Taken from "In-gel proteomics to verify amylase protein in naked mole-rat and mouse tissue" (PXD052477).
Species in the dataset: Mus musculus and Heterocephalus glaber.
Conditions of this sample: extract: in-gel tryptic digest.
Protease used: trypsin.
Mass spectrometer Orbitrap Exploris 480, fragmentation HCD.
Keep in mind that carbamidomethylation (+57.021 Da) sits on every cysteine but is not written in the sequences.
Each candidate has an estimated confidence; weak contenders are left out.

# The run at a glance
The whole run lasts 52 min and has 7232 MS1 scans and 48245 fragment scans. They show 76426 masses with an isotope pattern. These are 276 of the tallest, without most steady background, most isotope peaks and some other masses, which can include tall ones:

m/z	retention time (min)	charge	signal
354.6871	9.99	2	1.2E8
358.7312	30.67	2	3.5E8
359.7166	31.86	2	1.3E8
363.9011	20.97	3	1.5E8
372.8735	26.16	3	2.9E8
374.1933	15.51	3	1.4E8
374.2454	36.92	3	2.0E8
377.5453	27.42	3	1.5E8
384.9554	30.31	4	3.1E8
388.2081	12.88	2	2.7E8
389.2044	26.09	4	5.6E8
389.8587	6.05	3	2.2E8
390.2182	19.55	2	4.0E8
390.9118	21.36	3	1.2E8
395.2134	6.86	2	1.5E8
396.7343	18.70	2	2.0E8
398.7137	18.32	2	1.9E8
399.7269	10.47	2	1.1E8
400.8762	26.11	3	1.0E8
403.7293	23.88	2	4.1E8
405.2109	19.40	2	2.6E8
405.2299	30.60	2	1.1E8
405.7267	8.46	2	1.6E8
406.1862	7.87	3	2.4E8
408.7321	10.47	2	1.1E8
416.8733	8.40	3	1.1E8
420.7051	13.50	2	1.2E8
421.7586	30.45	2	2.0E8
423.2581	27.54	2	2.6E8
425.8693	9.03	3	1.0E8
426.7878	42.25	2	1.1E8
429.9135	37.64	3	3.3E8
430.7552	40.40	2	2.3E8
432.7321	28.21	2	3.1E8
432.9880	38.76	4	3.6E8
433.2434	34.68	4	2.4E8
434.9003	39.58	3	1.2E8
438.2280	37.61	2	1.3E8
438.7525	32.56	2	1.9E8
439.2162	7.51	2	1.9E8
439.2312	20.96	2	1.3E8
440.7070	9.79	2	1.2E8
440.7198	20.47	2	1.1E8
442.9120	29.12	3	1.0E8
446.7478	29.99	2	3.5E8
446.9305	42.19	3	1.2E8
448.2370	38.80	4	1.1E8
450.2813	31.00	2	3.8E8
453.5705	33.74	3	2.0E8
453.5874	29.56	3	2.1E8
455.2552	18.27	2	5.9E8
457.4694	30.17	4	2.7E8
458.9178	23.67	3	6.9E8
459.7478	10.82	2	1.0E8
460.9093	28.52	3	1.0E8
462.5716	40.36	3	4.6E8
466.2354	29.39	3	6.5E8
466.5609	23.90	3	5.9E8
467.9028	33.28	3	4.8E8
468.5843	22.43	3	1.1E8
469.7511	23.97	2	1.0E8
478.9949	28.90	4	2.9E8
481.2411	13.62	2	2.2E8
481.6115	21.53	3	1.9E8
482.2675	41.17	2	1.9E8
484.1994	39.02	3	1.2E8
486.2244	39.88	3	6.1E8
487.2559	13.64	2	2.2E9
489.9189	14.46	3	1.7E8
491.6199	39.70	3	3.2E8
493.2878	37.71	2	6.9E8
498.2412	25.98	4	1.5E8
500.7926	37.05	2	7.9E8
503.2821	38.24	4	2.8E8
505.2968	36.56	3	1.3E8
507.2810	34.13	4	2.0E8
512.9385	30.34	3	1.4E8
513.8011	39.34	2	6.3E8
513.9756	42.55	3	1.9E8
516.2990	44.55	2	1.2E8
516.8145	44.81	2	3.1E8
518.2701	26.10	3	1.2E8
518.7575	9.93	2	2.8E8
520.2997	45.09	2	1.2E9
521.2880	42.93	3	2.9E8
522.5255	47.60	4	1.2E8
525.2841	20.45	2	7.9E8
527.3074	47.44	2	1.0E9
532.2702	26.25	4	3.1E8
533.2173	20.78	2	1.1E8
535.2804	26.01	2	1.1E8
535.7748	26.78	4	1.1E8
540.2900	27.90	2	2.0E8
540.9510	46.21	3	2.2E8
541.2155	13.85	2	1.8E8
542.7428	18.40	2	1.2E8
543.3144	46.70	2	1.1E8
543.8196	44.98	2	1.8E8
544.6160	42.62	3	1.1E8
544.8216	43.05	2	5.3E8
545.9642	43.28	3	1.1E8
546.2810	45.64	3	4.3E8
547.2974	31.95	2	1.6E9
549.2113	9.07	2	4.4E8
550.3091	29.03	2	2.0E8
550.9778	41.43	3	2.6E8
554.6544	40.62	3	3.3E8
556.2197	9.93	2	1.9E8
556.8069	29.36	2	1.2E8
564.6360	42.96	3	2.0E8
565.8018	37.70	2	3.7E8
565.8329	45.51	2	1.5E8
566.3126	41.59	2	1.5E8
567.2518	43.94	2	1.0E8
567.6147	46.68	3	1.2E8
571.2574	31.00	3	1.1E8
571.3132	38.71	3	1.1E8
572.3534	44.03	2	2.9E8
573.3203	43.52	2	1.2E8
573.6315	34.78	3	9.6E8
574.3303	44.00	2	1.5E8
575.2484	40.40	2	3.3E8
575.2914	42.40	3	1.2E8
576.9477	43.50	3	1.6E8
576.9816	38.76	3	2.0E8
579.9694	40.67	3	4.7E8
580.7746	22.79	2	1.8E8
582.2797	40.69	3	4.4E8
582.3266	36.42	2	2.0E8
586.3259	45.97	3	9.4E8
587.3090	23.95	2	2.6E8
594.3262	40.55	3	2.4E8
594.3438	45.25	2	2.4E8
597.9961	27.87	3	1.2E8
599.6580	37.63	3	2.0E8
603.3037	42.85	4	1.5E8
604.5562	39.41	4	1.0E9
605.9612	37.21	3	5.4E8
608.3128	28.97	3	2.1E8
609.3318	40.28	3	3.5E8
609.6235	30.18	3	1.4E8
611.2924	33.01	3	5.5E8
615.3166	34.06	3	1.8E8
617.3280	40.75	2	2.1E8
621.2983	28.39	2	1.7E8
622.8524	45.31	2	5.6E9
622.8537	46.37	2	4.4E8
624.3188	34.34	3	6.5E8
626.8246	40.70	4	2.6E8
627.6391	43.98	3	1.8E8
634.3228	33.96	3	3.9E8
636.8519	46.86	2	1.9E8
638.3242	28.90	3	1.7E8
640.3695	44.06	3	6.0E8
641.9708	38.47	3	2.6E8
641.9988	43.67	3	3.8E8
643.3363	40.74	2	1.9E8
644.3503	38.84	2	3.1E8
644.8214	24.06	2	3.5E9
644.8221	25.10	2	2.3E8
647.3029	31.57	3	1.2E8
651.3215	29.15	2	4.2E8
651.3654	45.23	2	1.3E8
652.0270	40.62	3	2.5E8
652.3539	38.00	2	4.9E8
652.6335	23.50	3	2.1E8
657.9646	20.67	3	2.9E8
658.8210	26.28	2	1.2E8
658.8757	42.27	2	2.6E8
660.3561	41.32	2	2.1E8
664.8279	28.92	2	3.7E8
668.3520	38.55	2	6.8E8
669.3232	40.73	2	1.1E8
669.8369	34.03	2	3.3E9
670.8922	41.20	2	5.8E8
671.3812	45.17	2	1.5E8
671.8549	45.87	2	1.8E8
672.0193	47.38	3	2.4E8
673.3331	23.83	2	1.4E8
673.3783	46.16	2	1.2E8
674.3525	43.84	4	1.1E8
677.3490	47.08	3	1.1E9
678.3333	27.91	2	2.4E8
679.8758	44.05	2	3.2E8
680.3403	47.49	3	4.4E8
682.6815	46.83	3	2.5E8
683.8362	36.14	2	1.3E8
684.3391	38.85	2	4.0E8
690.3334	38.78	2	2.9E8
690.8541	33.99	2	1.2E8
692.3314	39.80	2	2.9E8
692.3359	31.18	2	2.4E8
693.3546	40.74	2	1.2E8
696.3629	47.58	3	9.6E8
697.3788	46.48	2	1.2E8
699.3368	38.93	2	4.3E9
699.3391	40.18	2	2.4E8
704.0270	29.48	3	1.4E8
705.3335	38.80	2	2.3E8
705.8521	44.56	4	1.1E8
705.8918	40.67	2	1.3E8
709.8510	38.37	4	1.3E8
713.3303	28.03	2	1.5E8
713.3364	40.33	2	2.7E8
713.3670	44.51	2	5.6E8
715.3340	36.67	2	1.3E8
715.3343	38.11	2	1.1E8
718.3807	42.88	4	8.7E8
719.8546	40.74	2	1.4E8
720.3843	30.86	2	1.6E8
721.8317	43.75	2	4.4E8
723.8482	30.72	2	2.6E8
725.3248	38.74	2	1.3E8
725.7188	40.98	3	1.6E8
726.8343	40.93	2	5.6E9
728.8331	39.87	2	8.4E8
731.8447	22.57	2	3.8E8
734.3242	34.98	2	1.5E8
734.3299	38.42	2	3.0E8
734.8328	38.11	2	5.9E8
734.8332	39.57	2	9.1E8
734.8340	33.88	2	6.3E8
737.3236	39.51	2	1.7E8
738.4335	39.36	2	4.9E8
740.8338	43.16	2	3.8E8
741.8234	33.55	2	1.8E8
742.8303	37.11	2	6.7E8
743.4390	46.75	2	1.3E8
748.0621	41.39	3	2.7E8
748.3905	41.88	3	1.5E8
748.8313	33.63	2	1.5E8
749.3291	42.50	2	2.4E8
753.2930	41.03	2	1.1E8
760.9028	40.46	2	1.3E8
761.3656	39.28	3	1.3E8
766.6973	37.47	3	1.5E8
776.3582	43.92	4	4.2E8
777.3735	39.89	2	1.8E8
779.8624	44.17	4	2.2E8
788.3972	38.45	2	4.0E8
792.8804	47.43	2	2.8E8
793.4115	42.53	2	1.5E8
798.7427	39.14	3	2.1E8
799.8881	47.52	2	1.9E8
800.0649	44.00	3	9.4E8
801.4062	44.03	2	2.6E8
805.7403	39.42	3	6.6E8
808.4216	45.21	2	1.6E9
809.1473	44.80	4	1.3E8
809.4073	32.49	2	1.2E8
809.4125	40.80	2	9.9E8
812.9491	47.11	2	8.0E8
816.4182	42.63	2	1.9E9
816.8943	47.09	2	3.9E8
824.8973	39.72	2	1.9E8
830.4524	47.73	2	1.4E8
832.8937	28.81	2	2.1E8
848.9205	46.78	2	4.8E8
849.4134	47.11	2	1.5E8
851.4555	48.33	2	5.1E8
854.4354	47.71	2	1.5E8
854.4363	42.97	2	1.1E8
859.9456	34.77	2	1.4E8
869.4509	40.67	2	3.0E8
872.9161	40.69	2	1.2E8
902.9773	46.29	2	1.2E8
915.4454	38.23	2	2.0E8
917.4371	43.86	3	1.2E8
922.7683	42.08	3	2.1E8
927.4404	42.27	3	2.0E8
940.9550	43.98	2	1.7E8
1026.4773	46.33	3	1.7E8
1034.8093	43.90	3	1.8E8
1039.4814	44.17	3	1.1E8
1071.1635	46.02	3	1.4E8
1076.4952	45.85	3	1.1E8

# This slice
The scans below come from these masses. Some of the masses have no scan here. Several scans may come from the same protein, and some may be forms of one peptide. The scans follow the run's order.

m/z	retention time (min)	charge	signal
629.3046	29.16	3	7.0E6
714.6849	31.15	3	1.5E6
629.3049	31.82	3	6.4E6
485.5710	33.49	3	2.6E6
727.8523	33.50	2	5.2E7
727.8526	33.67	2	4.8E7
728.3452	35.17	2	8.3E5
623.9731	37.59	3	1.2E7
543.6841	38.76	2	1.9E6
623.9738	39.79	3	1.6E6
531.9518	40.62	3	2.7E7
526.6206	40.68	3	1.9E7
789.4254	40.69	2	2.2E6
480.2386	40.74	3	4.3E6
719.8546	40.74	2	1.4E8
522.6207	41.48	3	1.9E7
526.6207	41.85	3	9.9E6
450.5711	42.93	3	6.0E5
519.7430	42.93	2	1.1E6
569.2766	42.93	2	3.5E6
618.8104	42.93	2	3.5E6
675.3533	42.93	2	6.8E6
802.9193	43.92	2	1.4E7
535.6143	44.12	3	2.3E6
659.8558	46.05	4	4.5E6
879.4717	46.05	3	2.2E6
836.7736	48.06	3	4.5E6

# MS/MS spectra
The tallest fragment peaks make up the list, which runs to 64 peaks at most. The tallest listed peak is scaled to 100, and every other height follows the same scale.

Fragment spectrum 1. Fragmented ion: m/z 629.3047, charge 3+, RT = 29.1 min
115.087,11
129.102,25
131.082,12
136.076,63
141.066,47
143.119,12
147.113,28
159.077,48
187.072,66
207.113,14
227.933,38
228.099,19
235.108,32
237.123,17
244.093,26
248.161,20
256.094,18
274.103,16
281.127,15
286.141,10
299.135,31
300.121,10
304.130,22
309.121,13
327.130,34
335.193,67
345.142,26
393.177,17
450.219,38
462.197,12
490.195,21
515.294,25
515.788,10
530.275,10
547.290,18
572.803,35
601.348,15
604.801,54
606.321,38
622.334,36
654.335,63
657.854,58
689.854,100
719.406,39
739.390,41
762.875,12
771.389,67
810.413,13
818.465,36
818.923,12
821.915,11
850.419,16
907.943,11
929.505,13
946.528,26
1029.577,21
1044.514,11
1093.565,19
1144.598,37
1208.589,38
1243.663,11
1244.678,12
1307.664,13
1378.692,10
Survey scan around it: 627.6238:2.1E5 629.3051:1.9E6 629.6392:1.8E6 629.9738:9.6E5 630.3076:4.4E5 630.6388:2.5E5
Assignments: y1 147.11, y2 248.16, y3 335.19, y4 450.22, y5 606.32, y6 719.41, y7 818.47, y8 946.53, y9 1093.57, y9++ 547.29, y10 1208.59, y10++ 604.80, y11 1307.66, y11++ 654.34, y12 1378.69, y12++ 689.85, y13++ 771.39, y14++ 821.92, y15++ 850.42, y16++ 907.94, b2 187.07, b3 244.09, b4 345.14, y1-H2O 129.10, y8-NH3 929.51, y9-CH4SO 1029.58, y10-CH4SO 1144.60, y10-CH4SO++ 572.80, y11-CH4SO 1243.66, y11-CH4SO++ 622.33, y12-CH4SO++ 657.85, y13-CH4SO++ 739.39, y13-NH3++ 762.88, b4-H2O 327.13, b5-H2O 490.20, a2 159.08, internal YA-CO 207.11, internal YA 235.11, internal DGT-H2O 256.09, internal DGT 274.10, internal AVD 286.14, internal GTYA 393.18, Y immonium 136.08
Top hit: ADGTYAVDM[Oxidation]QVLRN[Deamidated]STK
Match probability: 98%

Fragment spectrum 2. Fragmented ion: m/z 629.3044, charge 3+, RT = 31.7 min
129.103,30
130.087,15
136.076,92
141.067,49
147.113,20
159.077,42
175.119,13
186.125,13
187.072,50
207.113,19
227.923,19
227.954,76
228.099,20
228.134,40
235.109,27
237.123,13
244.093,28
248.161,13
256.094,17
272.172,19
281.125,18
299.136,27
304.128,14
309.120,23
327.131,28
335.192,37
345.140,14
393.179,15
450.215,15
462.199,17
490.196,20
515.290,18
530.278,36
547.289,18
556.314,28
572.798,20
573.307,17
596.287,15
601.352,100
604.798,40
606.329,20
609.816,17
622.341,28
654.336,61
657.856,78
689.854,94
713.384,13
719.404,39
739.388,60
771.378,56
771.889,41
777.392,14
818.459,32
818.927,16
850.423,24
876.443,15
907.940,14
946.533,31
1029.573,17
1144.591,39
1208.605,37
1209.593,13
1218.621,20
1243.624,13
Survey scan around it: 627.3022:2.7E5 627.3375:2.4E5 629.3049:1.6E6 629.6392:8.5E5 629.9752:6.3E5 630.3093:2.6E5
The same precursor as scan 1, but 3 min later. The peaks in common include that scan's y9++, y10, y10++, y11++, y12++, y13++, y15++ and y16++.
Assignments: y1 147.11, y2 248.16, y3 335.19, y4 450.22, y5 606.33, y6 719.40, y7 818.46, y8 946.53, y9++ 547.29, y10 1208.61, y10++ 604.80, y11++ 654.34, y12++ 689.85, y13++ 771.38, y15++ 850.42, y16++ 907.94, b2 187.07, b3 244.09, b4 345.14, y1-H2O 129.10, y1-NH3 130.09, y9-CH4SO 1029.57, y9-CH4SO++ 515.29, y10-CH4SO 1144.59, y10-CH4SO++ 572.80, y10-NH3++ 596.29, y12-CH4SO++ 657.86, y13-CH4SO++ 739.39, b4-H2O 327.13, b5-H2O 490.20, a2 159.08, internal YA-CO 207.11, internal QV 228.13, internal YA 235.11, internal GTYA 393.18, Y immonium 136.08
Top hit: ADGTYAVDM[Oxidation]QVLRN[Deamidated]STK
Match probability: 98%

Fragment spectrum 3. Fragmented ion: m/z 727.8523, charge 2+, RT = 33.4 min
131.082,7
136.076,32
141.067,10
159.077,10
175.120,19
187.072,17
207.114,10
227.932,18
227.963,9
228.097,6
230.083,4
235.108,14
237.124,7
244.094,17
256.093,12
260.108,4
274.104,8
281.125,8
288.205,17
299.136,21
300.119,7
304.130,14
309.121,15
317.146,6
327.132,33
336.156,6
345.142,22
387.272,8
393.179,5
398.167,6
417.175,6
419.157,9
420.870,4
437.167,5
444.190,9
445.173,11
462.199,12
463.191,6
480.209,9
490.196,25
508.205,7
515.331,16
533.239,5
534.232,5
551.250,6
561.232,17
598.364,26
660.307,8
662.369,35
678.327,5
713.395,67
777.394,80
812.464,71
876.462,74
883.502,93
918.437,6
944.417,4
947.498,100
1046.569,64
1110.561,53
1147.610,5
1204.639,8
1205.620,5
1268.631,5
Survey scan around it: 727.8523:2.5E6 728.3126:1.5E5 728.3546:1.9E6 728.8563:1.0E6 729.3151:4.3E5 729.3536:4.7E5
Against scan 2, this peptide measures about 431.20 Da lighter. Shared peaks include scan 2's b2, b3 and b4. Shifted by that mass: scan 2's y6 to 288.21 (y2 here), y8 to 515.33 (y4 here), y10 to 777.39 (y6 here).
Assignments: y1 175.12, y2 288.21, y3 387.27, y4 515.33, y5 662.37, y6 777.39, y7 876.46, y8 947.50, y9 1110.56, y11 1268.63, b2 187.07, b3 244.09, b4 345.14, b5 508.21, y5-CH4SO 598.36, y6-CH4SO 713.40, y7-CH4SO 812.46, y8-CH4SO 883.50, y9-CH4SO 1046.57, y10-CH4SO 1147.61, y11-CH4SO 1204.64, b4-H2O 327.13, b5-H2O 490.20, b6-H2O 561.23, b7-H2O 660.31, a2 159.08, a4 317.15, a5 480.21, internal YA-CO 207.11, internal YA 235.11, internal DGT-H2O 256.09, internal DGT 274.10, internal TYA 336.16, internal GTYA 393.18, internal DGTY 437.17, Y immonium 136.08
Top hit: ADGTYAVDM[Oxidation]QVLR
Match probability: 99%

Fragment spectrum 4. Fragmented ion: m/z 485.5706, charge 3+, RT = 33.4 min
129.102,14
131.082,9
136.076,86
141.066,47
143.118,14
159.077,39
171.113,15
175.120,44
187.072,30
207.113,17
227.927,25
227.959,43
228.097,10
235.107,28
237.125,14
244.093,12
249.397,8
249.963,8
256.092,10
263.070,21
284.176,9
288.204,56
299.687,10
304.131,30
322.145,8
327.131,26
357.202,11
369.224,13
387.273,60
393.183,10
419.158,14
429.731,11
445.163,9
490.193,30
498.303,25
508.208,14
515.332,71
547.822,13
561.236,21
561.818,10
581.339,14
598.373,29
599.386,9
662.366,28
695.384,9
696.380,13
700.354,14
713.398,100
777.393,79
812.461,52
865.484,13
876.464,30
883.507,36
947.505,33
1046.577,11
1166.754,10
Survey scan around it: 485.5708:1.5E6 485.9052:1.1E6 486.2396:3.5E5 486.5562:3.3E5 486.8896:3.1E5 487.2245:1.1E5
The same neutral mass as scan 3, at another charge and at about the same time. The peaks in common include that scan's y1, y2, y3, y4, y5, y6, y7 and y8.
Assignments: y1 175.12, y2 288.20, y3 387.27, y4 515.33, y5 662.37, y6 777.39, y7 876.46, y8 947.51, b2 187.07, b3 244.09, b5 508.21, y4-NH3 498.30, y5-CH4SO 598.37, y6-CH4SO 713.40, y7-CH4SO 812.46, y7-H2O++ 429.73, y8-CH4SO 883.51, b4-H2O 327.13, b5-H2O 490.19, b6-H2O 561.24, a2 159.08, internal AV-CO 143.12, internal AV 171.11, internal YA-CO 207.11, internal YA 235.11, internal DM[Oxidation] 263.07, Y immonium 136.08
Top hit: ADGTYAVDM[Oxidation]QVLR
Match probability: 99%

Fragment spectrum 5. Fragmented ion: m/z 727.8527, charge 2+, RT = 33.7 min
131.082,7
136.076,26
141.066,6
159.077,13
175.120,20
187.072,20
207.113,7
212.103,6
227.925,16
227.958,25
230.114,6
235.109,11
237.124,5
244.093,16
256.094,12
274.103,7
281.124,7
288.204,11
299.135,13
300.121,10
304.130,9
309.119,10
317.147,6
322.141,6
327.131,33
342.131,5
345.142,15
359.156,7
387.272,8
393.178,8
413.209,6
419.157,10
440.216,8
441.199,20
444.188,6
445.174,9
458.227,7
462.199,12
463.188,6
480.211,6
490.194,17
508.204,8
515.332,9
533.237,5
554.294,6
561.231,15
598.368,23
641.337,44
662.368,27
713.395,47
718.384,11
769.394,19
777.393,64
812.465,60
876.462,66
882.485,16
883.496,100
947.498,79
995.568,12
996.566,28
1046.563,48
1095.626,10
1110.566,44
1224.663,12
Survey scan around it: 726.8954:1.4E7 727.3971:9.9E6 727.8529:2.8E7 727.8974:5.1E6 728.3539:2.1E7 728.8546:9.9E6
Same precursor as scan 3 and at about the same time. The peaks in common include scan 3's y2, y3, y4, y5, y6, y7, y8 and y9.
Assignments: y1 175.12, y2 288.20, y3 387.27, y4 515.33, y5 662.37, y6 777.39, y7 876.46, y8 947.50, y9 1110.57, b2 187.07, b3 244.09, b4 345.14, b5 508.20, y5-CH4SO 598.37, y6-CH4SO 713.40, y7-CH4SO 812.47, y8-CH4SO 883.50, y9-CH4SO 1046.56, b4-H2O 327.13, b5-H2O 490.19, b6-H2O 561.23, a2 159.08, a4 317.15, a5 480.21, internal YA-CO 207.11, internal YA 235.11, internal DGT-H2O 256.09, internal DGT 274.10, internal GTY-H2O 304.13, internal GTY 322.14, internal GTYA 393.18, Y immonium 136.08
Top hit: ADGTYAVDM[Oxidation]QVLR
Match probability: 99%
Looks chimeric with: QTEVLLQPNPSAR, 2+, precursor 726.90. Ions: b2 230.11, b3 359.16, b4 458.23, y6 641.34, y7 769.39, y8 882.49, y9 995.57

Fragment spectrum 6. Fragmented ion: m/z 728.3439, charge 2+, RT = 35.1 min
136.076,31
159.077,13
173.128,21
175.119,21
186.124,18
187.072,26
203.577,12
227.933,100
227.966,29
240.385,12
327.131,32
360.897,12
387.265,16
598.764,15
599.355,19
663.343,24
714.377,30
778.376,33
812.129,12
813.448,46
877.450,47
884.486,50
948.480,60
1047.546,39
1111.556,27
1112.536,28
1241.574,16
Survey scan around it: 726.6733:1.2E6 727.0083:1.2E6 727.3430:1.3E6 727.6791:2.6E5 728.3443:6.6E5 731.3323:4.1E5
Relative to scan 5, this peptide measures about 0.98 Da heavier. Shared peaks include that scan's b2, y1 and y3. Moved by the same mass: scan 5's y5 to 663.34, y6 to 778.38, y7 to 877.45, y8 to 948.48, y9 to 1111.56.
Assignments: y1 175.12, y3 387.27, y5 663.34, y6 778.38, y7 877.45, y8 948.48, y9 1111.56, b2 187.07, y5-CH4SO 599.36, y6-CH4SO 714.38, y7-CH4SO 813.45, y8-CH4SO 884.49, y9-CH4SO 1047.55, b4-H2O 327.13, a2 159.08, Y immonium 136.08
Top hit: ADGTYAVDM[Oxidation]Q[Deamidated]VLR
Match probability: 98%

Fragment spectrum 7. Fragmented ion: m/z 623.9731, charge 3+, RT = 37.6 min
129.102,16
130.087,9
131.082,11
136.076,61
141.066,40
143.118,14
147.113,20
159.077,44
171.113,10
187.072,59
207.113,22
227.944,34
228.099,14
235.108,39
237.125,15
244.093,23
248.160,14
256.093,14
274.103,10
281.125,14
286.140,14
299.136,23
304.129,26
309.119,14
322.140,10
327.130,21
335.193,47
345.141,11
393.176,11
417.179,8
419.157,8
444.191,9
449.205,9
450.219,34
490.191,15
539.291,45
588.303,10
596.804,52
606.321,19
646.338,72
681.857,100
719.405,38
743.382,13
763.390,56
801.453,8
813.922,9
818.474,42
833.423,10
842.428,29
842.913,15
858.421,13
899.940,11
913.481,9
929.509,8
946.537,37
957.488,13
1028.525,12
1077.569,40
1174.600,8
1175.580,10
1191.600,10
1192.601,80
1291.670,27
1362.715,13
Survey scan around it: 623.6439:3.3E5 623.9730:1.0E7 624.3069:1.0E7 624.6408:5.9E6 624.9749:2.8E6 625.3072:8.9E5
Against scan 2, this peptide measures about 15.99 Da lighter. Shared peaks include scan 2's y1, y2, y3, y4, y5, y6, y7 and y8. Shifted by that mass, divided by the ion's charge: that scan's y9++ to 539.29, y10 to 1192.60, y10++ to 596.80, y11++ to 646.34, y12++ to 681.86.
Assignments: y1 147.11, y2 248.16, y3 335.19, y4 450.22, y5 606.32, y6 719.41, y7 818.47, y8 946.54, y9 1077.57, y9++ 539.29, y10 1192.60, y10++ 596.80, y11 1291.67, y11++ 646.34, y12 1362.72, y12++ 681.86, y13++ 763.39, y15++ 842.43, y16++ 899.94, b2 187.07, b3 244.09, b4 345.14, y1-H2O 129.10, y1-NH3 130.09, y7-NH3 801.45, y8-NH3 929.51, y10-H2O 1174.60, y10-NH3 1175.58, y15-H2O++ 833.42, b4-H2O 327.13, b5-H2O 490.19, a2 159.08, internal AV-CO 143.12, internal AV 171.11, internal YA-CO 207.11, internal YA 235.11, internal DGT-H2O 256.09, internal DGT 274.10, internal AVD 286.14, internal GTY-H2O 304.13, internal GTY 322.14, internal GTYA 393.18, internal AVDM 417.18, internal YAVD 449.21, Y immonium 136.08
Top hit: ADGTYAVDMQVLRN[Deamidated]STK
Match probability: 98%

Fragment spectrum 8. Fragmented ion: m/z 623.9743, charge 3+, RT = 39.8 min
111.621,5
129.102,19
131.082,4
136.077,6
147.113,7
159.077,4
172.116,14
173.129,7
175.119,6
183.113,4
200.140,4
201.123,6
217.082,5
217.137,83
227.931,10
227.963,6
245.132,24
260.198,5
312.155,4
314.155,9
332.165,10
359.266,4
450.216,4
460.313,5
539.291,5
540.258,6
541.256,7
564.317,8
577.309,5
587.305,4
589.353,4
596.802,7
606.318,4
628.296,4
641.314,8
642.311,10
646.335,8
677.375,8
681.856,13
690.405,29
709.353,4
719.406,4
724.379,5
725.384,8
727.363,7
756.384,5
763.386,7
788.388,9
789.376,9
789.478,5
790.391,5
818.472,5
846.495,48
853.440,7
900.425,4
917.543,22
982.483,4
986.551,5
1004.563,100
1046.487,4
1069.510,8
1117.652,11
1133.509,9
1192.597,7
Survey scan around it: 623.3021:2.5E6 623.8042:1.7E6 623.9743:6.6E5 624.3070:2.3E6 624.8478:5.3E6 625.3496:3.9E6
Same precursor as scan 7, but 2 min later. Shared peaks include that scan's y6, y7, y9++, y10, y10++, y11++, y12++ and y13++.
Assignments: y1 147.11, y4 450.22, y5 606.32, y6 719.41, y7 818.47, y9++ 539.29, y10 1192.60, y10++ 596.80, y11++ 646.34, y12++ 681.86, y13++ 763.39, y1-H2O 129.10, a2 159.08, Y immonium 136.08
Top hit: ADGTYAVDMQVLRN[Deamidated]STK
Match probability: 85%
Other possibilities: anything else (confidence 15%)

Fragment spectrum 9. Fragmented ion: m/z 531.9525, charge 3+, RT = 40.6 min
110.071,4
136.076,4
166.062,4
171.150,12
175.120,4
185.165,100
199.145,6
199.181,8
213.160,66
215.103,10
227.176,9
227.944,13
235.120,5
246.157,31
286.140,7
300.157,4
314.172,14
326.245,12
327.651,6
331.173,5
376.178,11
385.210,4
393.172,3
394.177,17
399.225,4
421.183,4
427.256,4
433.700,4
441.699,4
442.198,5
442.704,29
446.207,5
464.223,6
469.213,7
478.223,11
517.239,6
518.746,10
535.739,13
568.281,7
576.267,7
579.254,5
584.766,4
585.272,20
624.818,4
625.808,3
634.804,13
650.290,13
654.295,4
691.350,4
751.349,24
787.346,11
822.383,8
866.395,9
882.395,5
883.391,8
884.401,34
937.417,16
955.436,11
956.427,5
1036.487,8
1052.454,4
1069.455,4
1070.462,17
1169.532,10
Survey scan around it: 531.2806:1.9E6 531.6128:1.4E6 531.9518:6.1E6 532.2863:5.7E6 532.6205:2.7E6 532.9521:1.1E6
Assignments: y1 175.12, y2 246.16, y3 464.22, y4 579.25, y5 650.29, y6 787.35, y6++ 394.18, y7 884.40, y7++ 442.70, y8 955.44, y8++ 478.22, y9 1070.46, y9++ 535.74, y10 1169.53, y10++ 585.27, y11++ 634.80, y12++ 691.35, b2 213.16, b3 326.25, y7-H2O 866.40, y7-H2O++ 433.70, y8-H2O 937.42, y8-H2O++ 469.21, y9-H2O 1052.45, y10-H2O++ 576.27, y11-H2O++ 625.81, a2 185.17, internal VV-CO 171.15, internal VV 199.15, internal LL-CO 199.18, internal VD 215.10, internal LL 227.18, internal PH 235.12, internal VDA 286.14, internal VVD 314.17, internal VVDA 385.21, internal DAPH 421.18, internal LVVD 427.26, H immonium 110.07
Top hit: VLLVVDAPHADW[Dioxidation]AR
Match probability: 90%

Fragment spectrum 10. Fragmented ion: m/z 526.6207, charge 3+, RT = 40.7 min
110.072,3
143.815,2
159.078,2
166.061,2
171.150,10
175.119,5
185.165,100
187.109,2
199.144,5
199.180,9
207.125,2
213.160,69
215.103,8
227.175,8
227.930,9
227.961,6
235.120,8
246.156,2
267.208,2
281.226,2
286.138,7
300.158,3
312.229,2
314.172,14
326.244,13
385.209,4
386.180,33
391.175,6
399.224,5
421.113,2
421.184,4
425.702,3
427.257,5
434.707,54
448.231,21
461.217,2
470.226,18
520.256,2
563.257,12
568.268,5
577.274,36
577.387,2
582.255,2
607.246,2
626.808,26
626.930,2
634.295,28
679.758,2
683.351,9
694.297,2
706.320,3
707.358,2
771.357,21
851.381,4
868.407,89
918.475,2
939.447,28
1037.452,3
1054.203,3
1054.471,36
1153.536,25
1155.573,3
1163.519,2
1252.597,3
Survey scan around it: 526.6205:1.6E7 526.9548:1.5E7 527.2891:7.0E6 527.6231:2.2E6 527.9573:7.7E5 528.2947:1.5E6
Compared with scan 9, the neutral mass is about 16.00 Da lighter. The peaks in common include that scan's b2, b3, y1 and y2. Moved by the same mass, divided by the ion's charge: that scan's y3 to 448.23, y4 to 563.26, y5 to 634.30, y6 to 771.36, y6++ to 386.18.
Assignments: y1 175.12, y2 246.16, y3 448.23, y4 563.26, y5 634.30, y6 771.36, y6++ 386.18, y7 868.41, y7++ 434.71, y8 939.45, y8++ 470.23, y9 1054.47, y10 1153.54, y10++ 577.27, y11 1252.60, y11++ 626.81, y12++ 683.35, b2 213.16, b3 326.24, y7-NH3 851.38, y7-H2O++ 425.70, y8-H2O++ 461.22, y9-NH3 1037.45, y10-H2O++ 568.27, a2 185.17, internal VV-CO 171.15, internal VD-CO 187.11, internal VV 199.14, internal LL-CO 199.18, internal PH-CO 207.13, internal VD 215.10, internal LL 227.18, internal PH 235.12, internal VDA 286.14, internal LVV 312.23, internal VVD 314.17, internal VVDA 385.21, internal DAPH 421.18, internal LVVD 427.26, internal PHADW[Oxidation]A 694.30, H immonium 110.07
Top hit: VLLVVDAPHADW[Oxidation]AR
Match probability: 90%

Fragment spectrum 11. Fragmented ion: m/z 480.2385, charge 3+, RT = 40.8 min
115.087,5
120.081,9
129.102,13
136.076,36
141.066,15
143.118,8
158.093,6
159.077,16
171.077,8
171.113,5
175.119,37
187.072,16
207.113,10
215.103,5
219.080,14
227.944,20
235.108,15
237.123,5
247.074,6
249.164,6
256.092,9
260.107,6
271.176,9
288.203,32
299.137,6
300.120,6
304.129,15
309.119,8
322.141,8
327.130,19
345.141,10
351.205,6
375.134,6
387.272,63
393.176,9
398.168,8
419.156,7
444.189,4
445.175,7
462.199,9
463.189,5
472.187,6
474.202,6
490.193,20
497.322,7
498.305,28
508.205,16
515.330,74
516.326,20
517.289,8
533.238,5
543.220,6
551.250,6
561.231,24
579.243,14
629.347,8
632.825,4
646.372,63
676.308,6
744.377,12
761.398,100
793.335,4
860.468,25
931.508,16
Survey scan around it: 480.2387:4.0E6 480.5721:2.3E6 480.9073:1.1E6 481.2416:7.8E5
Compared with scan 4, the neutral mass is about 16.00 Da lighter. Recurring here: that scan's b2, b5, y1, y2, y3 and y4. Moved by the same mass: scan 4's y5 to 646.37, y6 to 761.40, y7 to 860.47, y8 to 931.51.
Assignments: y1 175.12, y2 288.20, y3 387.27, y4 515.33, y5 646.37, y6 761.40, y7 860.47, y8 931.51, b2 187.07, b4 345.14, b5 508.21, b6 579.24, b8 793.34, y1-NH3 158.09, y2-NH3 271.18, y4-H2O 497.32, y4-NH3 498.31, y5-NH3 629.35, y6-NH3 744.38, b4-H2O 327.13, b5-H2O 490.19, b6-H2O 561.23, a2 159.08, a6 551.25, internal AV-CO 143.12, internal AV 171.11, internal YA-CO 207.11, internal VD 215.10, internal DM-CO 219.08, internal YA 235.11, internal DM 247.07, internal MQ 260.11, internal GTY-H2O 304.13, internal GTY 322.14, internal DMQ 375.13, internal GTYA 393.18, internal VDMQ 474.20, Y immonium 136.08
Top hit: ADGTYAVDMQVLR
Match probability: 99%

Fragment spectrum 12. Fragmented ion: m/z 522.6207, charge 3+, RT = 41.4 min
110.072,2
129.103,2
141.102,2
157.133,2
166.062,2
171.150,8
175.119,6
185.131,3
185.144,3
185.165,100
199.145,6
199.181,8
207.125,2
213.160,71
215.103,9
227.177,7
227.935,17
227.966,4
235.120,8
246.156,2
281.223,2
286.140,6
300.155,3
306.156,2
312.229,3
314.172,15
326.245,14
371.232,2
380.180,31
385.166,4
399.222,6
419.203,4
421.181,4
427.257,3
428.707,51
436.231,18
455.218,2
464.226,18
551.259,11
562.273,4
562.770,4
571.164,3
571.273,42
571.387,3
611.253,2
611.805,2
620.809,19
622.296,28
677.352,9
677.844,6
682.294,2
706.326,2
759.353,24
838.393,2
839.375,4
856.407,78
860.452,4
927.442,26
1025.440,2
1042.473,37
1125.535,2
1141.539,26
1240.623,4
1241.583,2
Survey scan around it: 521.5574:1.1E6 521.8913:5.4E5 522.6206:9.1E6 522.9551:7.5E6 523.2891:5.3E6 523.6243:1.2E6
Relative to scan 10, this peptide measures about 12.00 Da lighter. The peaks in common include that scan's b2, b3, y1 and y2. Moved by the same mass, divided by the ion's charge: that scan's y3 to 436.23, y4 to 551.26, y5 to 622.30, y6 to 759.35, y6++ to 380.18.
Assignments: y1 175.12, y2 246.16, y3 436.23, y4 551.26, y5 622.30, y6 759.35, y6++ 380.18, y7 856.41, y7++ 428.71, y8 927.44, y8++ 464.23, y9 1042.47, y10 1141.54, y10++ 571.27, y11++ 620.81, y12++ 677.35, b2 213.16, b3 326.25, y3-NH3 419.20, y7-H2O 838.39, y7-NH3 839.38, y8-H2O++ 455.22, y9-NH3 1025.44, y10-H2O++ 562.27, y11-H2O++ 611.81, a2 185.17, internal VV-CO 171.15, internal VV 199.15, internal LL-CO 199.18, internal PH-CO 207.13, internal VD 215.10, internal LL 227.18, internal PH 235.12, internal VDA 286.14, internal APH 306.16, internal LVV 312.23, internal VVD 314.17, internal DAPH 421.18, internal LVVD 427.26, internal PHADW[Trp->Kynurenin]A 682.29, H immonium 110.07, y10-H2O++ isotope 562.77
Top hit: VLLVVDAPHADW[Trp->Kynurenin]AR
Match probability: 90%

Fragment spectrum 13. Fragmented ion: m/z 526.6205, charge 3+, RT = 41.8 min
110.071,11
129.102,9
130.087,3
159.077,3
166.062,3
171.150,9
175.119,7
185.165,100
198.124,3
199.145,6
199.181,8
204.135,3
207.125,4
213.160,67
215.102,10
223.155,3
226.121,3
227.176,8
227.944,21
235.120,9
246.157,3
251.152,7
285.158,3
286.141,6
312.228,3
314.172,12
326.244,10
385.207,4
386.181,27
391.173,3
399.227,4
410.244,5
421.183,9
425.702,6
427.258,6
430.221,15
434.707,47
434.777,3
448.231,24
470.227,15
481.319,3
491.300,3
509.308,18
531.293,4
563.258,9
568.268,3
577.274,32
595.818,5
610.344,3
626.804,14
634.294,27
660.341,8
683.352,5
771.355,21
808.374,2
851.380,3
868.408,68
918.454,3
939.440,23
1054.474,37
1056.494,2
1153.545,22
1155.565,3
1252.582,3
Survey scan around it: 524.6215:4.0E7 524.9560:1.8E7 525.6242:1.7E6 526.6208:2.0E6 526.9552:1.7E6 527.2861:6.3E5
The same precursor as scan 10. The peaks in common include that scan's y7++, y8, y8++, y9, y10, y10++, y11++ and y12++.
Assignments: y1 175.12, y2 246.16, y3 448.23, y4 563.26, y5 634.29, y6 771.36, y6++ 386.18, y7 868.41, y7++ 434.71, y8 939.44, y8++ 470.23, y9 1054.47, y10 1153.55, y10++ 577.27, y11++ 626.80, y12++ 683.35, b2 213.16, b3 326.24, y3-H2O 430.22, y7-NH3 851.38, y7-H2O++ 425.70, y10-H2O++ 568.27, a2 185.17, internal VV-CO 171.15, internal VV 199.15, internal LL-CO 199.18, internal PH-CO 207.13, internal VD 215.10, internal LL 227.18, internal PH 235.12, internal VDA 286.14, internal LVV 312.23, internal VVD 314.17, internal VVDA 385.21, internal DAPH 421.18, internal LVVD 427.26, H immonium 110.07
Top hit: VLLVVDAPHADW[Oxidation]AR
Match probability: 90%

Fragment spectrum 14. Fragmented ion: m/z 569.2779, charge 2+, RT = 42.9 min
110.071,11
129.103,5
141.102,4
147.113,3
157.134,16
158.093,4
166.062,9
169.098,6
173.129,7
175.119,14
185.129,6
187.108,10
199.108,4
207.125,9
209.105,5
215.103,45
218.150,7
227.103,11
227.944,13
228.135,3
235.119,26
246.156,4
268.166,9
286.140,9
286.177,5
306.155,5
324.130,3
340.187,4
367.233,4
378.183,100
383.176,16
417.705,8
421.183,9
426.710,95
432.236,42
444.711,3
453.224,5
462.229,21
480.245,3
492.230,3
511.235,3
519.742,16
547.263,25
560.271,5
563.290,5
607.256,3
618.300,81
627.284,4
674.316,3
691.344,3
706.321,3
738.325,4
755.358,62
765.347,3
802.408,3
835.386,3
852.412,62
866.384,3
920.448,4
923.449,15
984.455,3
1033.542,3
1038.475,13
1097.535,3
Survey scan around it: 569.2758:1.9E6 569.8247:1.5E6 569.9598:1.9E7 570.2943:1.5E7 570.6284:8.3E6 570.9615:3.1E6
Assignments: y1 175.12, y2 246.16, y3 432.24, y4 547.26, y5 618.30, y6 755.36, y6++ 378.18, y7 852.41, y7++ 426.71, y8 923.45, y8++ 462.23, y9 1038.48, y9++ 519.74, b2 215.10, b3 286.14, b7 706.32, y1-NH3 158.09, y7-NH3 835.39, y7-H2O++ 417.71, y8-H2O++ 453.22, a2 187.11, precursor-H2O++ 560.27, internal AP-CO 141.10, internal AP 169.10, internal PH-CO 207.13, internal HA 209.11, internal PH 235.12, internal APH 306.16, internal HAD 324.13, internal DAPH 421.18, H immonium 110.07
Top hit: VDAPHADWAR
Match probability: 99%

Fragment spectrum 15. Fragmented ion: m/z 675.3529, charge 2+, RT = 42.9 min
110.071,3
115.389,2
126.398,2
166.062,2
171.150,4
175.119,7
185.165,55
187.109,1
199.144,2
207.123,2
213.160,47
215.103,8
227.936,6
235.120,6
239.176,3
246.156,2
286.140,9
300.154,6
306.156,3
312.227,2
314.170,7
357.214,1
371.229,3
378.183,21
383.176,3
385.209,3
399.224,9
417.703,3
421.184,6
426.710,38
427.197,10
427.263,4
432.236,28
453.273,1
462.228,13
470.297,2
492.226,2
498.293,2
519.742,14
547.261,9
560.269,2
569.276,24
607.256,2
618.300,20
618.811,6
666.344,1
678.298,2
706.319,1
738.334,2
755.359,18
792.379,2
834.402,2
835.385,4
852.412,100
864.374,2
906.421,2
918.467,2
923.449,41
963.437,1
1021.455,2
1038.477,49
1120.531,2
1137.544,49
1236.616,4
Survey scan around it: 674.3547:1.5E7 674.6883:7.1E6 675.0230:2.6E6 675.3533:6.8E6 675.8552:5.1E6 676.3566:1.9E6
Relative to scan 14, this peptide measures about 212.15 Da heavier. The two peak together, so the shorter may have broken off the longer in the ion source. Shared peaks include scan 14's y6, y6++, y7, y7++, y8, y8++, y9 and y9++. Shifted by that mass: that scan's b3 to 498.29 (b5 here), b7 to 918.47 (b9 here).
Assignments: y1 175.12, y2 246.16, y3 432.24, y4 547.26, y5 618.30, y6 755.36, y6++ 378.18, y7 852.41, y7++ 426.71, y8 923.45, y8++ 462.23, y9 1038.48, y9++ 519.74, y10 1137.54, y10++ 569.28, y11 1236.62, y11++ 618.81, b2 213.16, b3 312.23, b5 498.29, b9 918.47, y6-NH3 738.33, y7-H2O 834.40, y7-NH3 835.39, y7-H2O++ 417.70, y8-NH3 906.42, y9-NH3 1021.46, y10-H2O++ 560.27, a2 185.17, a5 470.30, precursor-H2O++ 666.34, internal VV-CO 171.15, internal VD-CO 187.11, internal VV 199.14, internal PH-CO 207.12, internal VD 215.10, internal PH 235.12, internal VDA 286.14, internal APH 306.16, internal VVD 314.17, internal VVDA 385.21, internal DAPH 421.18, internal PHADWA 678.30, H immonium 110.07
Top hit: LVVDAPHADWAR
Match probability: 99%

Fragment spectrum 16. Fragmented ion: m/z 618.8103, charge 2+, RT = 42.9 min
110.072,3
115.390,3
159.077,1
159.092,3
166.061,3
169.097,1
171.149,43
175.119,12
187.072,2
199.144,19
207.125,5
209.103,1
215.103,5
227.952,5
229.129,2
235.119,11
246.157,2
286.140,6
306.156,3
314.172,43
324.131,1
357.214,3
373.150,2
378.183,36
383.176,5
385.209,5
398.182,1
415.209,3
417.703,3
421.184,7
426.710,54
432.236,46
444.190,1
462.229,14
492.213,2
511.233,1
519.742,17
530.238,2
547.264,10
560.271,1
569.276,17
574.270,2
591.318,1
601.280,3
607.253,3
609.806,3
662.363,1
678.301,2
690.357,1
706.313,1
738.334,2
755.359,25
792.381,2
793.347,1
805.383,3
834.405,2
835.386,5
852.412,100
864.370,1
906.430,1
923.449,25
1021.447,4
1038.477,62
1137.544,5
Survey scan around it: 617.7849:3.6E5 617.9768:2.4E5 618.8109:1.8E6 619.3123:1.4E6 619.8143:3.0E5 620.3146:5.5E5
Compared with scan 14, this peptide measures about 99.06 Da heavier. The two peak together, so the shorter may have broken off the longer in the ion source. Recurring here: scan 14's y6, y6++, y7, y7++, y8, y8++, y9 and y9++. Shifted by that mass: scan 14's b2 to 314.17 (b3 here), b3 to 385.21 (b4 here), b7 to 805.38 (b8 here).
Assignments: y1 175.12, y2 246.16, y3 432.24, y4 547.26, y6 755.36, y6++ 378.18, y7 852.41, y7++ 426.71, y8 923.45, y8++ 462.23, y9 1038.48, y9++ 519.74, y10 1137.54, y10++ 569.28, b2 199.14, b3 314.17, b4 385.21, b7 690.36, b8 805.38, y2-NH3 229.13, y3-NH3 415.21, y4-NH3 530.24, y6-NH3 738.33, y7-H2O 834.41, y7-NH3 835.39, y7-H2O++ 417.70, y8-NH3 906.43, y9-NH3 1021.45, y9-NH3++ 511.23, y10-H2O++ 560.27, a2 171.15, a4 357.21, a7 662.36, precursor-H2O++ 609.81, internal DA-CO 159.08, internal AP 169.10, internal DA 187.07, internal PH-CO 207.13, internal HA 209.10, internal VD 215.10, internal PH 235.12, internal VDA 286.14, internal APH 306.16, internal HAD 324.13, internal ADW 373.15, internal DAPH 421.18, internal ADWA 444.19, internal PHADWA 678.30, H immonium 110.07, W immonium 159.09
Top hit: VVDAPHADWAR
Match probability: 99%

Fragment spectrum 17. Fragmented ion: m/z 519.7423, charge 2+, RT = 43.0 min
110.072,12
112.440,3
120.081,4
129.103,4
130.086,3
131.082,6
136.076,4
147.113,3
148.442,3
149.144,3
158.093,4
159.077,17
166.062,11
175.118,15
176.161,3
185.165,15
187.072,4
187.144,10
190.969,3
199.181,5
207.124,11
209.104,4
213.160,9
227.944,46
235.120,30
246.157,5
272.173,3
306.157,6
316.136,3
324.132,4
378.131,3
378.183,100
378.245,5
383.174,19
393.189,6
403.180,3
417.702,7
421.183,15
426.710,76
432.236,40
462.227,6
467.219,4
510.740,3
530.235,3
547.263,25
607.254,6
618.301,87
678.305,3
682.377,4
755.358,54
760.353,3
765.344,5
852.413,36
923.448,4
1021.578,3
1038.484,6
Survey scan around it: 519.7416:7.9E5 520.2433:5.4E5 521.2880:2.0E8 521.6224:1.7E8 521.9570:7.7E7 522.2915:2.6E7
Relative to scan 14, this peptide measures about 99.07 Da lighter. The two peak together, so the shorter may have broken off the longer in the ion source. Shared peaks include that scan's y4, y5, y6, y6++, y7, y7++, y8 and y8++. Shifted by that mass: scan 14's b3 to 187.07 (b2 here), b7 to 607.25 (b6 here).
Assignments: y1 175.12, y2 246.16, y3 432.24, y4 547.26, y5 618.30, y6 755.36, y6++ 378.18, y7 852.41, y7++ 426.71, y8 923.45, y8++ 462.23, b2 187.07, b4 421.18, b6 607.25, y1-NH3 158.09, y4-NH3 530.24, y7-H2O++ 417.70, a2 159.08, a4 393.19, precursor-H2O++ 510.74, precursor 1038.48, internal PH-CO 207.12, internal HA 209.10, internal PH 235.12, internal APH 306.16, internal HAD 324.13, internal PHADWA 678.31, H immonium 110.07
Top hit: DAPHADWAR
Match probability: 99%

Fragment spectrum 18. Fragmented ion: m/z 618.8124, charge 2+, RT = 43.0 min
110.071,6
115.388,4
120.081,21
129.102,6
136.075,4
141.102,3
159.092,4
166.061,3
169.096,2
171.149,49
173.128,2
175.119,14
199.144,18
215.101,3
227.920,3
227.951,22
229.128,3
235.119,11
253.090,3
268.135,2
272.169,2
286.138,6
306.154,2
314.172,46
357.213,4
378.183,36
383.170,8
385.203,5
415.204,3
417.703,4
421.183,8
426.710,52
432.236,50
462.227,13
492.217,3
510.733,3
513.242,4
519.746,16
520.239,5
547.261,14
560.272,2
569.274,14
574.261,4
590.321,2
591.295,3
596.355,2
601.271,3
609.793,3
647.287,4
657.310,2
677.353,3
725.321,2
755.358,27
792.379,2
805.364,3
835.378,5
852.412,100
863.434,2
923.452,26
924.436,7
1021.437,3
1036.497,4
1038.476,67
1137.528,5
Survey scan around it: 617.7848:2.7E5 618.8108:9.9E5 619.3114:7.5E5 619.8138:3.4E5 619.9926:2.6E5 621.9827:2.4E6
Same precursor as scan 16 and at about the same time. The peaks in common include scan 16's y6++, y7, y7++, y8, y8++, y9, y9++ and y10++.
Assignments: y1 175.12, y3 432.24, y4 547.26, y6 755.36, y6++ 378.18, y7 852.41, y7++ 426.71, y8 923.45, y8++ 462.23, y9 1038.48, y9++ 519.75, y10++ 569.27, b2 199.14, b3 314.17, y2-NH3 229.13, y3-NH3 415.20, y5-NH3 601.27, y7-NH3 835.38, y7-H2O++ 417.70, y9-NH3 1021.44, y9-H2O++ 510.73, y10-H2O++ 560.27, a2 171.15, internal AP-CO 141.10, internal AP 169.10, internal VD 215.10, internal PH 235.12, internal VDA 286.14, internal APH 306.15, internal DAPH 421.18, H immonium 110.07, W immonium 159.09
Top hit: VVDAPHADWAR
Match probability: 99%

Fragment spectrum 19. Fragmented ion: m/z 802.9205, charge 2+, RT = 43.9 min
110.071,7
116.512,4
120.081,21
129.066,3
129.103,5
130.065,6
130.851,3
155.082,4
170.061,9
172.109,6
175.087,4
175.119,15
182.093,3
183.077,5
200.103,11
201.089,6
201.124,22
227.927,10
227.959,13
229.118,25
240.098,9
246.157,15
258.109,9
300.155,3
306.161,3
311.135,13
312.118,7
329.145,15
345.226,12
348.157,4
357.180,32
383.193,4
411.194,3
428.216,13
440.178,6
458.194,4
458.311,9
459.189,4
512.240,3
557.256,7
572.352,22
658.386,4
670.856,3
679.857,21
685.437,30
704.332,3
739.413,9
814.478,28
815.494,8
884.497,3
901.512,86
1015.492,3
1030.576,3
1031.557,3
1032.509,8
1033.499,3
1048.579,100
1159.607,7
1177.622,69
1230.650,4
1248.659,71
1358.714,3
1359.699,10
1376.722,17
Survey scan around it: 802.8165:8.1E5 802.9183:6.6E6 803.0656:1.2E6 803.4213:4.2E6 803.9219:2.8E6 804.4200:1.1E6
Assignments: y1 175.12, y2 246.16, y3 345.23, y4 458.31, y5 572.35, y6 685.44, y7 814.48, y8 901.51, y9 1048.58, y10 1177.62, y11 1248.66, y12 1376.72, b2 229.12, b3 357.18, b4 428.22, b5 557.26, b6 704.33, y9-H2O 1030.58, y9-NH3 1031.56, y10-H2O 1159.61, y11-H2O 1230.65, y12-H2O 1358.71, y12-H2O++ 679.86, a2 201.12, internal QA-CO 172.11, internal AE-H2O 183.08, internal QA 200.10, internal AE 201.09, internal EQ-H2O 240.10, internal EQ 258.11, internal EQA-H2O 311.14, internal EQA 329.15, internal AEF 348.16, F immonium 120.08
Top hit: VEQAEFSELNLVAR
Match probability: 99%

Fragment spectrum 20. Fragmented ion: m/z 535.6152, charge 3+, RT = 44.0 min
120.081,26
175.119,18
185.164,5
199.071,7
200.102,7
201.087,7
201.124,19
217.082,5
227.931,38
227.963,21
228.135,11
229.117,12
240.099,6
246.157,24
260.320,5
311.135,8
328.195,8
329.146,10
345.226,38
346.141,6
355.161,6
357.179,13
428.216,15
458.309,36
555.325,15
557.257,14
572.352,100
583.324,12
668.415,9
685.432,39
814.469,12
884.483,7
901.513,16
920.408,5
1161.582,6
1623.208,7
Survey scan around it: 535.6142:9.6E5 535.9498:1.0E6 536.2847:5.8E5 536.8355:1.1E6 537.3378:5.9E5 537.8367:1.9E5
Same neutral mass as scan 19, in a different charge state and at about the same time. Shared peaks include scan 19's y1, y2, y3, y4, y5, y6, y7 and y8.
Assignments: y1 175.12, y2 246.16, y3 345.23, y4 458.31, y5 572.35, y6 685.43, y7 814.47, y8 901.51, b2 229.12, b3 357.18, b4 428.22, b5 557.26, b8 920.41, y3-NH3 328.20, y5-NH3 555.33, y6-NH3 668.42, y8-NH3 884.48, a2 201.12, internal SE-H2O 199.07, internal QA 200.10, internal AE 201.09, internal SE 217.08, internal LN 228.14, internal EQA-H2O 311.14, internal EQA 329.15, F immonium 120.08
Top hit: VEQAEFSELNLVAR
Match probability: 99%

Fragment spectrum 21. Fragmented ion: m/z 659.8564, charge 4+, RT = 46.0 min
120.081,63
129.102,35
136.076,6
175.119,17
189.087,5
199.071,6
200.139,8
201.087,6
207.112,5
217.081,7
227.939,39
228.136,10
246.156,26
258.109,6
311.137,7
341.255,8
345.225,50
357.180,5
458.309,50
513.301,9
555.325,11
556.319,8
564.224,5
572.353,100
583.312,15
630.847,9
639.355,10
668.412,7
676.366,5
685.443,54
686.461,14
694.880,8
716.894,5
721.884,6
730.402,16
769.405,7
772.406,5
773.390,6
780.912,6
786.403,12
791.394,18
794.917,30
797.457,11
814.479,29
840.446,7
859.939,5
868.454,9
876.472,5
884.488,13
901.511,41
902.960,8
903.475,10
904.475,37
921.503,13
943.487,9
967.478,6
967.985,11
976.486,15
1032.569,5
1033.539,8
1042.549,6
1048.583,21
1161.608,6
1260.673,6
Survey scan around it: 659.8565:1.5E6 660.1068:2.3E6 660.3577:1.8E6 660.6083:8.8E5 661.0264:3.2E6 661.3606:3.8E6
Against scan 19, the neutral mass is about 1031.57 Da heavier. The peaks in common include scan 19's y2, y3, y4, y5, y6, y7, y8 and y9. Moved by the same mass: scan 19's b2 to 1260.67 (b11 here).
Assignments: y1 175.12, y2 246.16, y3 345.23, y4 458.31, y5 572.35, y6 685.44, y7 814.48, y8 901.51, y9 1048.58, b3 341.26, b5 513.30, b6 676.37, b7 791.39, b8 904.48, b9 1032.57, b11 1260.67, b11++ 630.85, b12++ 694.88, b13++ 730.40, b14++ 794.92, b15++ 868.45, b17++ 976.49, y5-NH3 555.33, y6-NH3 668.41, y7-NH3 797.46, y8-NH3 884.49, b7-H2O 773.39, b13-NH3++ 721.88, b14-NH3++ 786.40, b15-NH3++ 859.94, b16-H2O++ 902.96, b17-H2O++ 967.48, b17-NH3++ 967.99, internal SE-CO 189.09, internal SE-H2O 199.07, internal LN-CO 200.14, internal AE 201.09, internal SE 217.08, internal LN 228.14, internal EQ 258.11, internal VEQ 357.18, F immonium 120.08, Y immonium 136.08
Top hit: KVLGDYDIKVEQAEFSELNLVAR
Match probability: 99%

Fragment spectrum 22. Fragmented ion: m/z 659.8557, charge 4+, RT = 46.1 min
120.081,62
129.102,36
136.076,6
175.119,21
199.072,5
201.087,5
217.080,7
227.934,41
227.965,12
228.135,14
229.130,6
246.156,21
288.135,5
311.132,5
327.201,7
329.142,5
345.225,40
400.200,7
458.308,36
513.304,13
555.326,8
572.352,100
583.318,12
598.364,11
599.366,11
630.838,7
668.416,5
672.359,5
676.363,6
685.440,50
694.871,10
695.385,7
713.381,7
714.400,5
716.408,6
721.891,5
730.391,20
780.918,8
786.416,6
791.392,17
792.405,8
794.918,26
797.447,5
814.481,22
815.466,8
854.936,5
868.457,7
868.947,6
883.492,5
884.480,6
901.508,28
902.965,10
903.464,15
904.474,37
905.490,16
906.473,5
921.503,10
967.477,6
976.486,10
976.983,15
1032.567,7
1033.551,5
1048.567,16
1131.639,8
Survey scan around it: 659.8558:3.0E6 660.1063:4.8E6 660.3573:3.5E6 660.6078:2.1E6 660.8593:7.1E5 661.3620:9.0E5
The same precursor as scan 21 and at about the same time. Recurring here: scan 21's y2, y3, y4, y5, y6, y7, y8 and y9.
Assignments: y1 175.12, y2 246.16, y3 345.23, y4 458.31, y5 572.35, y6 685.44, y7 814.48, y8 901.51, y9 1048.57, b5 513.30, b6 676.36, b7 791.39, b8 904.47, b9 1032.57, b10 1131.64, b11++ 630.84, b12++ 694.87, b13++ 730.39, b14++ 794.92, b15++ 868.46, b17++ 976.49, y2-NH3 229.13, y5-NH3 555.33, y6-NH3 668.42, y7-NH3 797.45, y8-H2O 883.49, y8-NH3 884.48, b13-NH3++ 721.89, b14-NH3++ 786.42, b16-H2O++ 902.97, b16-NH3++ 903.46, b17-H2O++ 967.48, internal SE-H2O 199.07, internal AE 201.09, internal SE 217.08, internal LN 228.14, internal NLV 327.20, F immonium 120.08, Y immonium 136.08, b17++ isotope 976.98
Top hit: KVLGDYDIKVEQAEFSELNLVAR
Match probability: 99%

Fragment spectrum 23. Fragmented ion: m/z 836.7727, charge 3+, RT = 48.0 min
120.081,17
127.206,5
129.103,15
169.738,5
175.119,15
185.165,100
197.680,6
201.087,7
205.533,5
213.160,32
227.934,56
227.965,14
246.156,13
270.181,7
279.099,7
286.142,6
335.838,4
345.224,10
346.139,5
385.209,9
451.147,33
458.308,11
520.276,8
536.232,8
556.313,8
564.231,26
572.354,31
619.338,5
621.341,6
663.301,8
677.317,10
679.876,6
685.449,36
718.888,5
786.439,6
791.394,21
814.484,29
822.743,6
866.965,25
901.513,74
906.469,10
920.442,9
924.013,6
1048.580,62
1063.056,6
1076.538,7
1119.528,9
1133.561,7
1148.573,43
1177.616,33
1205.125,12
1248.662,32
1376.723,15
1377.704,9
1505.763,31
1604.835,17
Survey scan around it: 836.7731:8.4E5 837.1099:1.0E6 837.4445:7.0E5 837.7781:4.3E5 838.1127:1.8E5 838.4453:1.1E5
Compared with scan 22, the neutral mass is about 128.10 Da lighter. Recurring here: that scan's y1, y2, y3, y4, y5, y7, y8 and y9. Shifted by that mass: scan 22's b5 to 385.21 (b4 here), b7 to 663.30 (b6 here).
Assignments: y1 175.12, y2 246.16, y3 345.22, y4 458.31, y5 572.35, y7 814.48, y8 901.51, y9 1048.58, y10 1177.62, y11 1248.66, y12 1376.72, y13 1505.76, y14 1604.84, y15++ 866.97, y20++ 1148.57, y21++ 1205.13, b2 213.16, b3 270.18, b4 385.21, b6 663.30, a2 185.17, internal AE 201.09, internal DY 279.10, internal LGD 286.14, internal GDYD 451.15, internal YDIK 520.28, F immonium 120.08
Top hit: VLGDYDIKVEQAEFSELNLVAR
Match probability: 99%

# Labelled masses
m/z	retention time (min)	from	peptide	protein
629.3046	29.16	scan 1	ADGTYAVDM[Oxidation]QVLRN[Deamidated]STK	Syn2
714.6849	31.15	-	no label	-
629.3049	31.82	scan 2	ADGTYAVDM[Oxidation]QVLRN[Deamidated]STK	Syn2
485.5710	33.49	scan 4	ADGTYAVDM[Oxidation]QVLR	Syn2
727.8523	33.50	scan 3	ADGTYAVDM[Oxidation]QVLR	Syn2
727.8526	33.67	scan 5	ADGTYAVDM[Oxidation]QVLR	Syn2
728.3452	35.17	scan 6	ADGTYAVDM[Oxidation]Q[Deamidated]VLR	Syn2
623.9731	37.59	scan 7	ADGTYAVDMQVLRN[Deamidated]STK	Syn2
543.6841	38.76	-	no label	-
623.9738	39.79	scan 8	ADGTYAVDMQVLRN[Deamidated]STK	Syn2
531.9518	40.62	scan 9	VLLVVDAPHADW[Dioxidation]AR	Syn2
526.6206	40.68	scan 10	VLLVVDAPHADW[Oxidation]AR	Syn2
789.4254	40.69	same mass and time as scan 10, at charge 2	VLLVVDAPHADW[Oxidation]AR	Syn2
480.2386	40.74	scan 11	ADGTYAVDMQVLR	Syn2
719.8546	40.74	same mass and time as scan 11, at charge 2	ADGTYAVDMQVLR	Syn2
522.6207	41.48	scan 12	VLLVVDAPHADW[Trp->Kynurenin]AR	Syn2
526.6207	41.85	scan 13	VLLVVDAPHADW[Oxidation]AR	Syn2
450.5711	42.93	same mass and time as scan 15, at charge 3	LVVDAPHADWAR	Syn2
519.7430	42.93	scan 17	DAPHADWAR	Syn2
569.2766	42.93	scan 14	VDAPHADWAR	Syn2
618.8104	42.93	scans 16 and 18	VVDAPHADWAR	Syn2
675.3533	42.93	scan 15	LVVDAPHADWAR	Syn2
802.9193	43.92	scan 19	VEQAEFSELNLVAR	Syn2
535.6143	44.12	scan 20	VEQAEFSELNLVAR	Syn2
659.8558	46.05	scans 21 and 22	KVLGDYDIKVEQAEFSELNLVAR	Syn2
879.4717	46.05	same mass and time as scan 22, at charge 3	KVLGDYDIKVEQAEFSELNLVAR	Syn2
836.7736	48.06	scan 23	VLGDYDIKVEQAEFSELNLVAR	Syn2

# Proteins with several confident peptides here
- Scans 1, 2, 3, 4, 5, 6, 7, 8, 9, 10, 11, 12, 13, 14, 15, 16, 17, 18, 19, 20, 21, 22 and 23: 10 peptides of Synapsin-2 (Syn2, A0AAX6QK57, Heterocephalus glaber). These scans cover residues 104-117 and 123-162 of its 571 residues.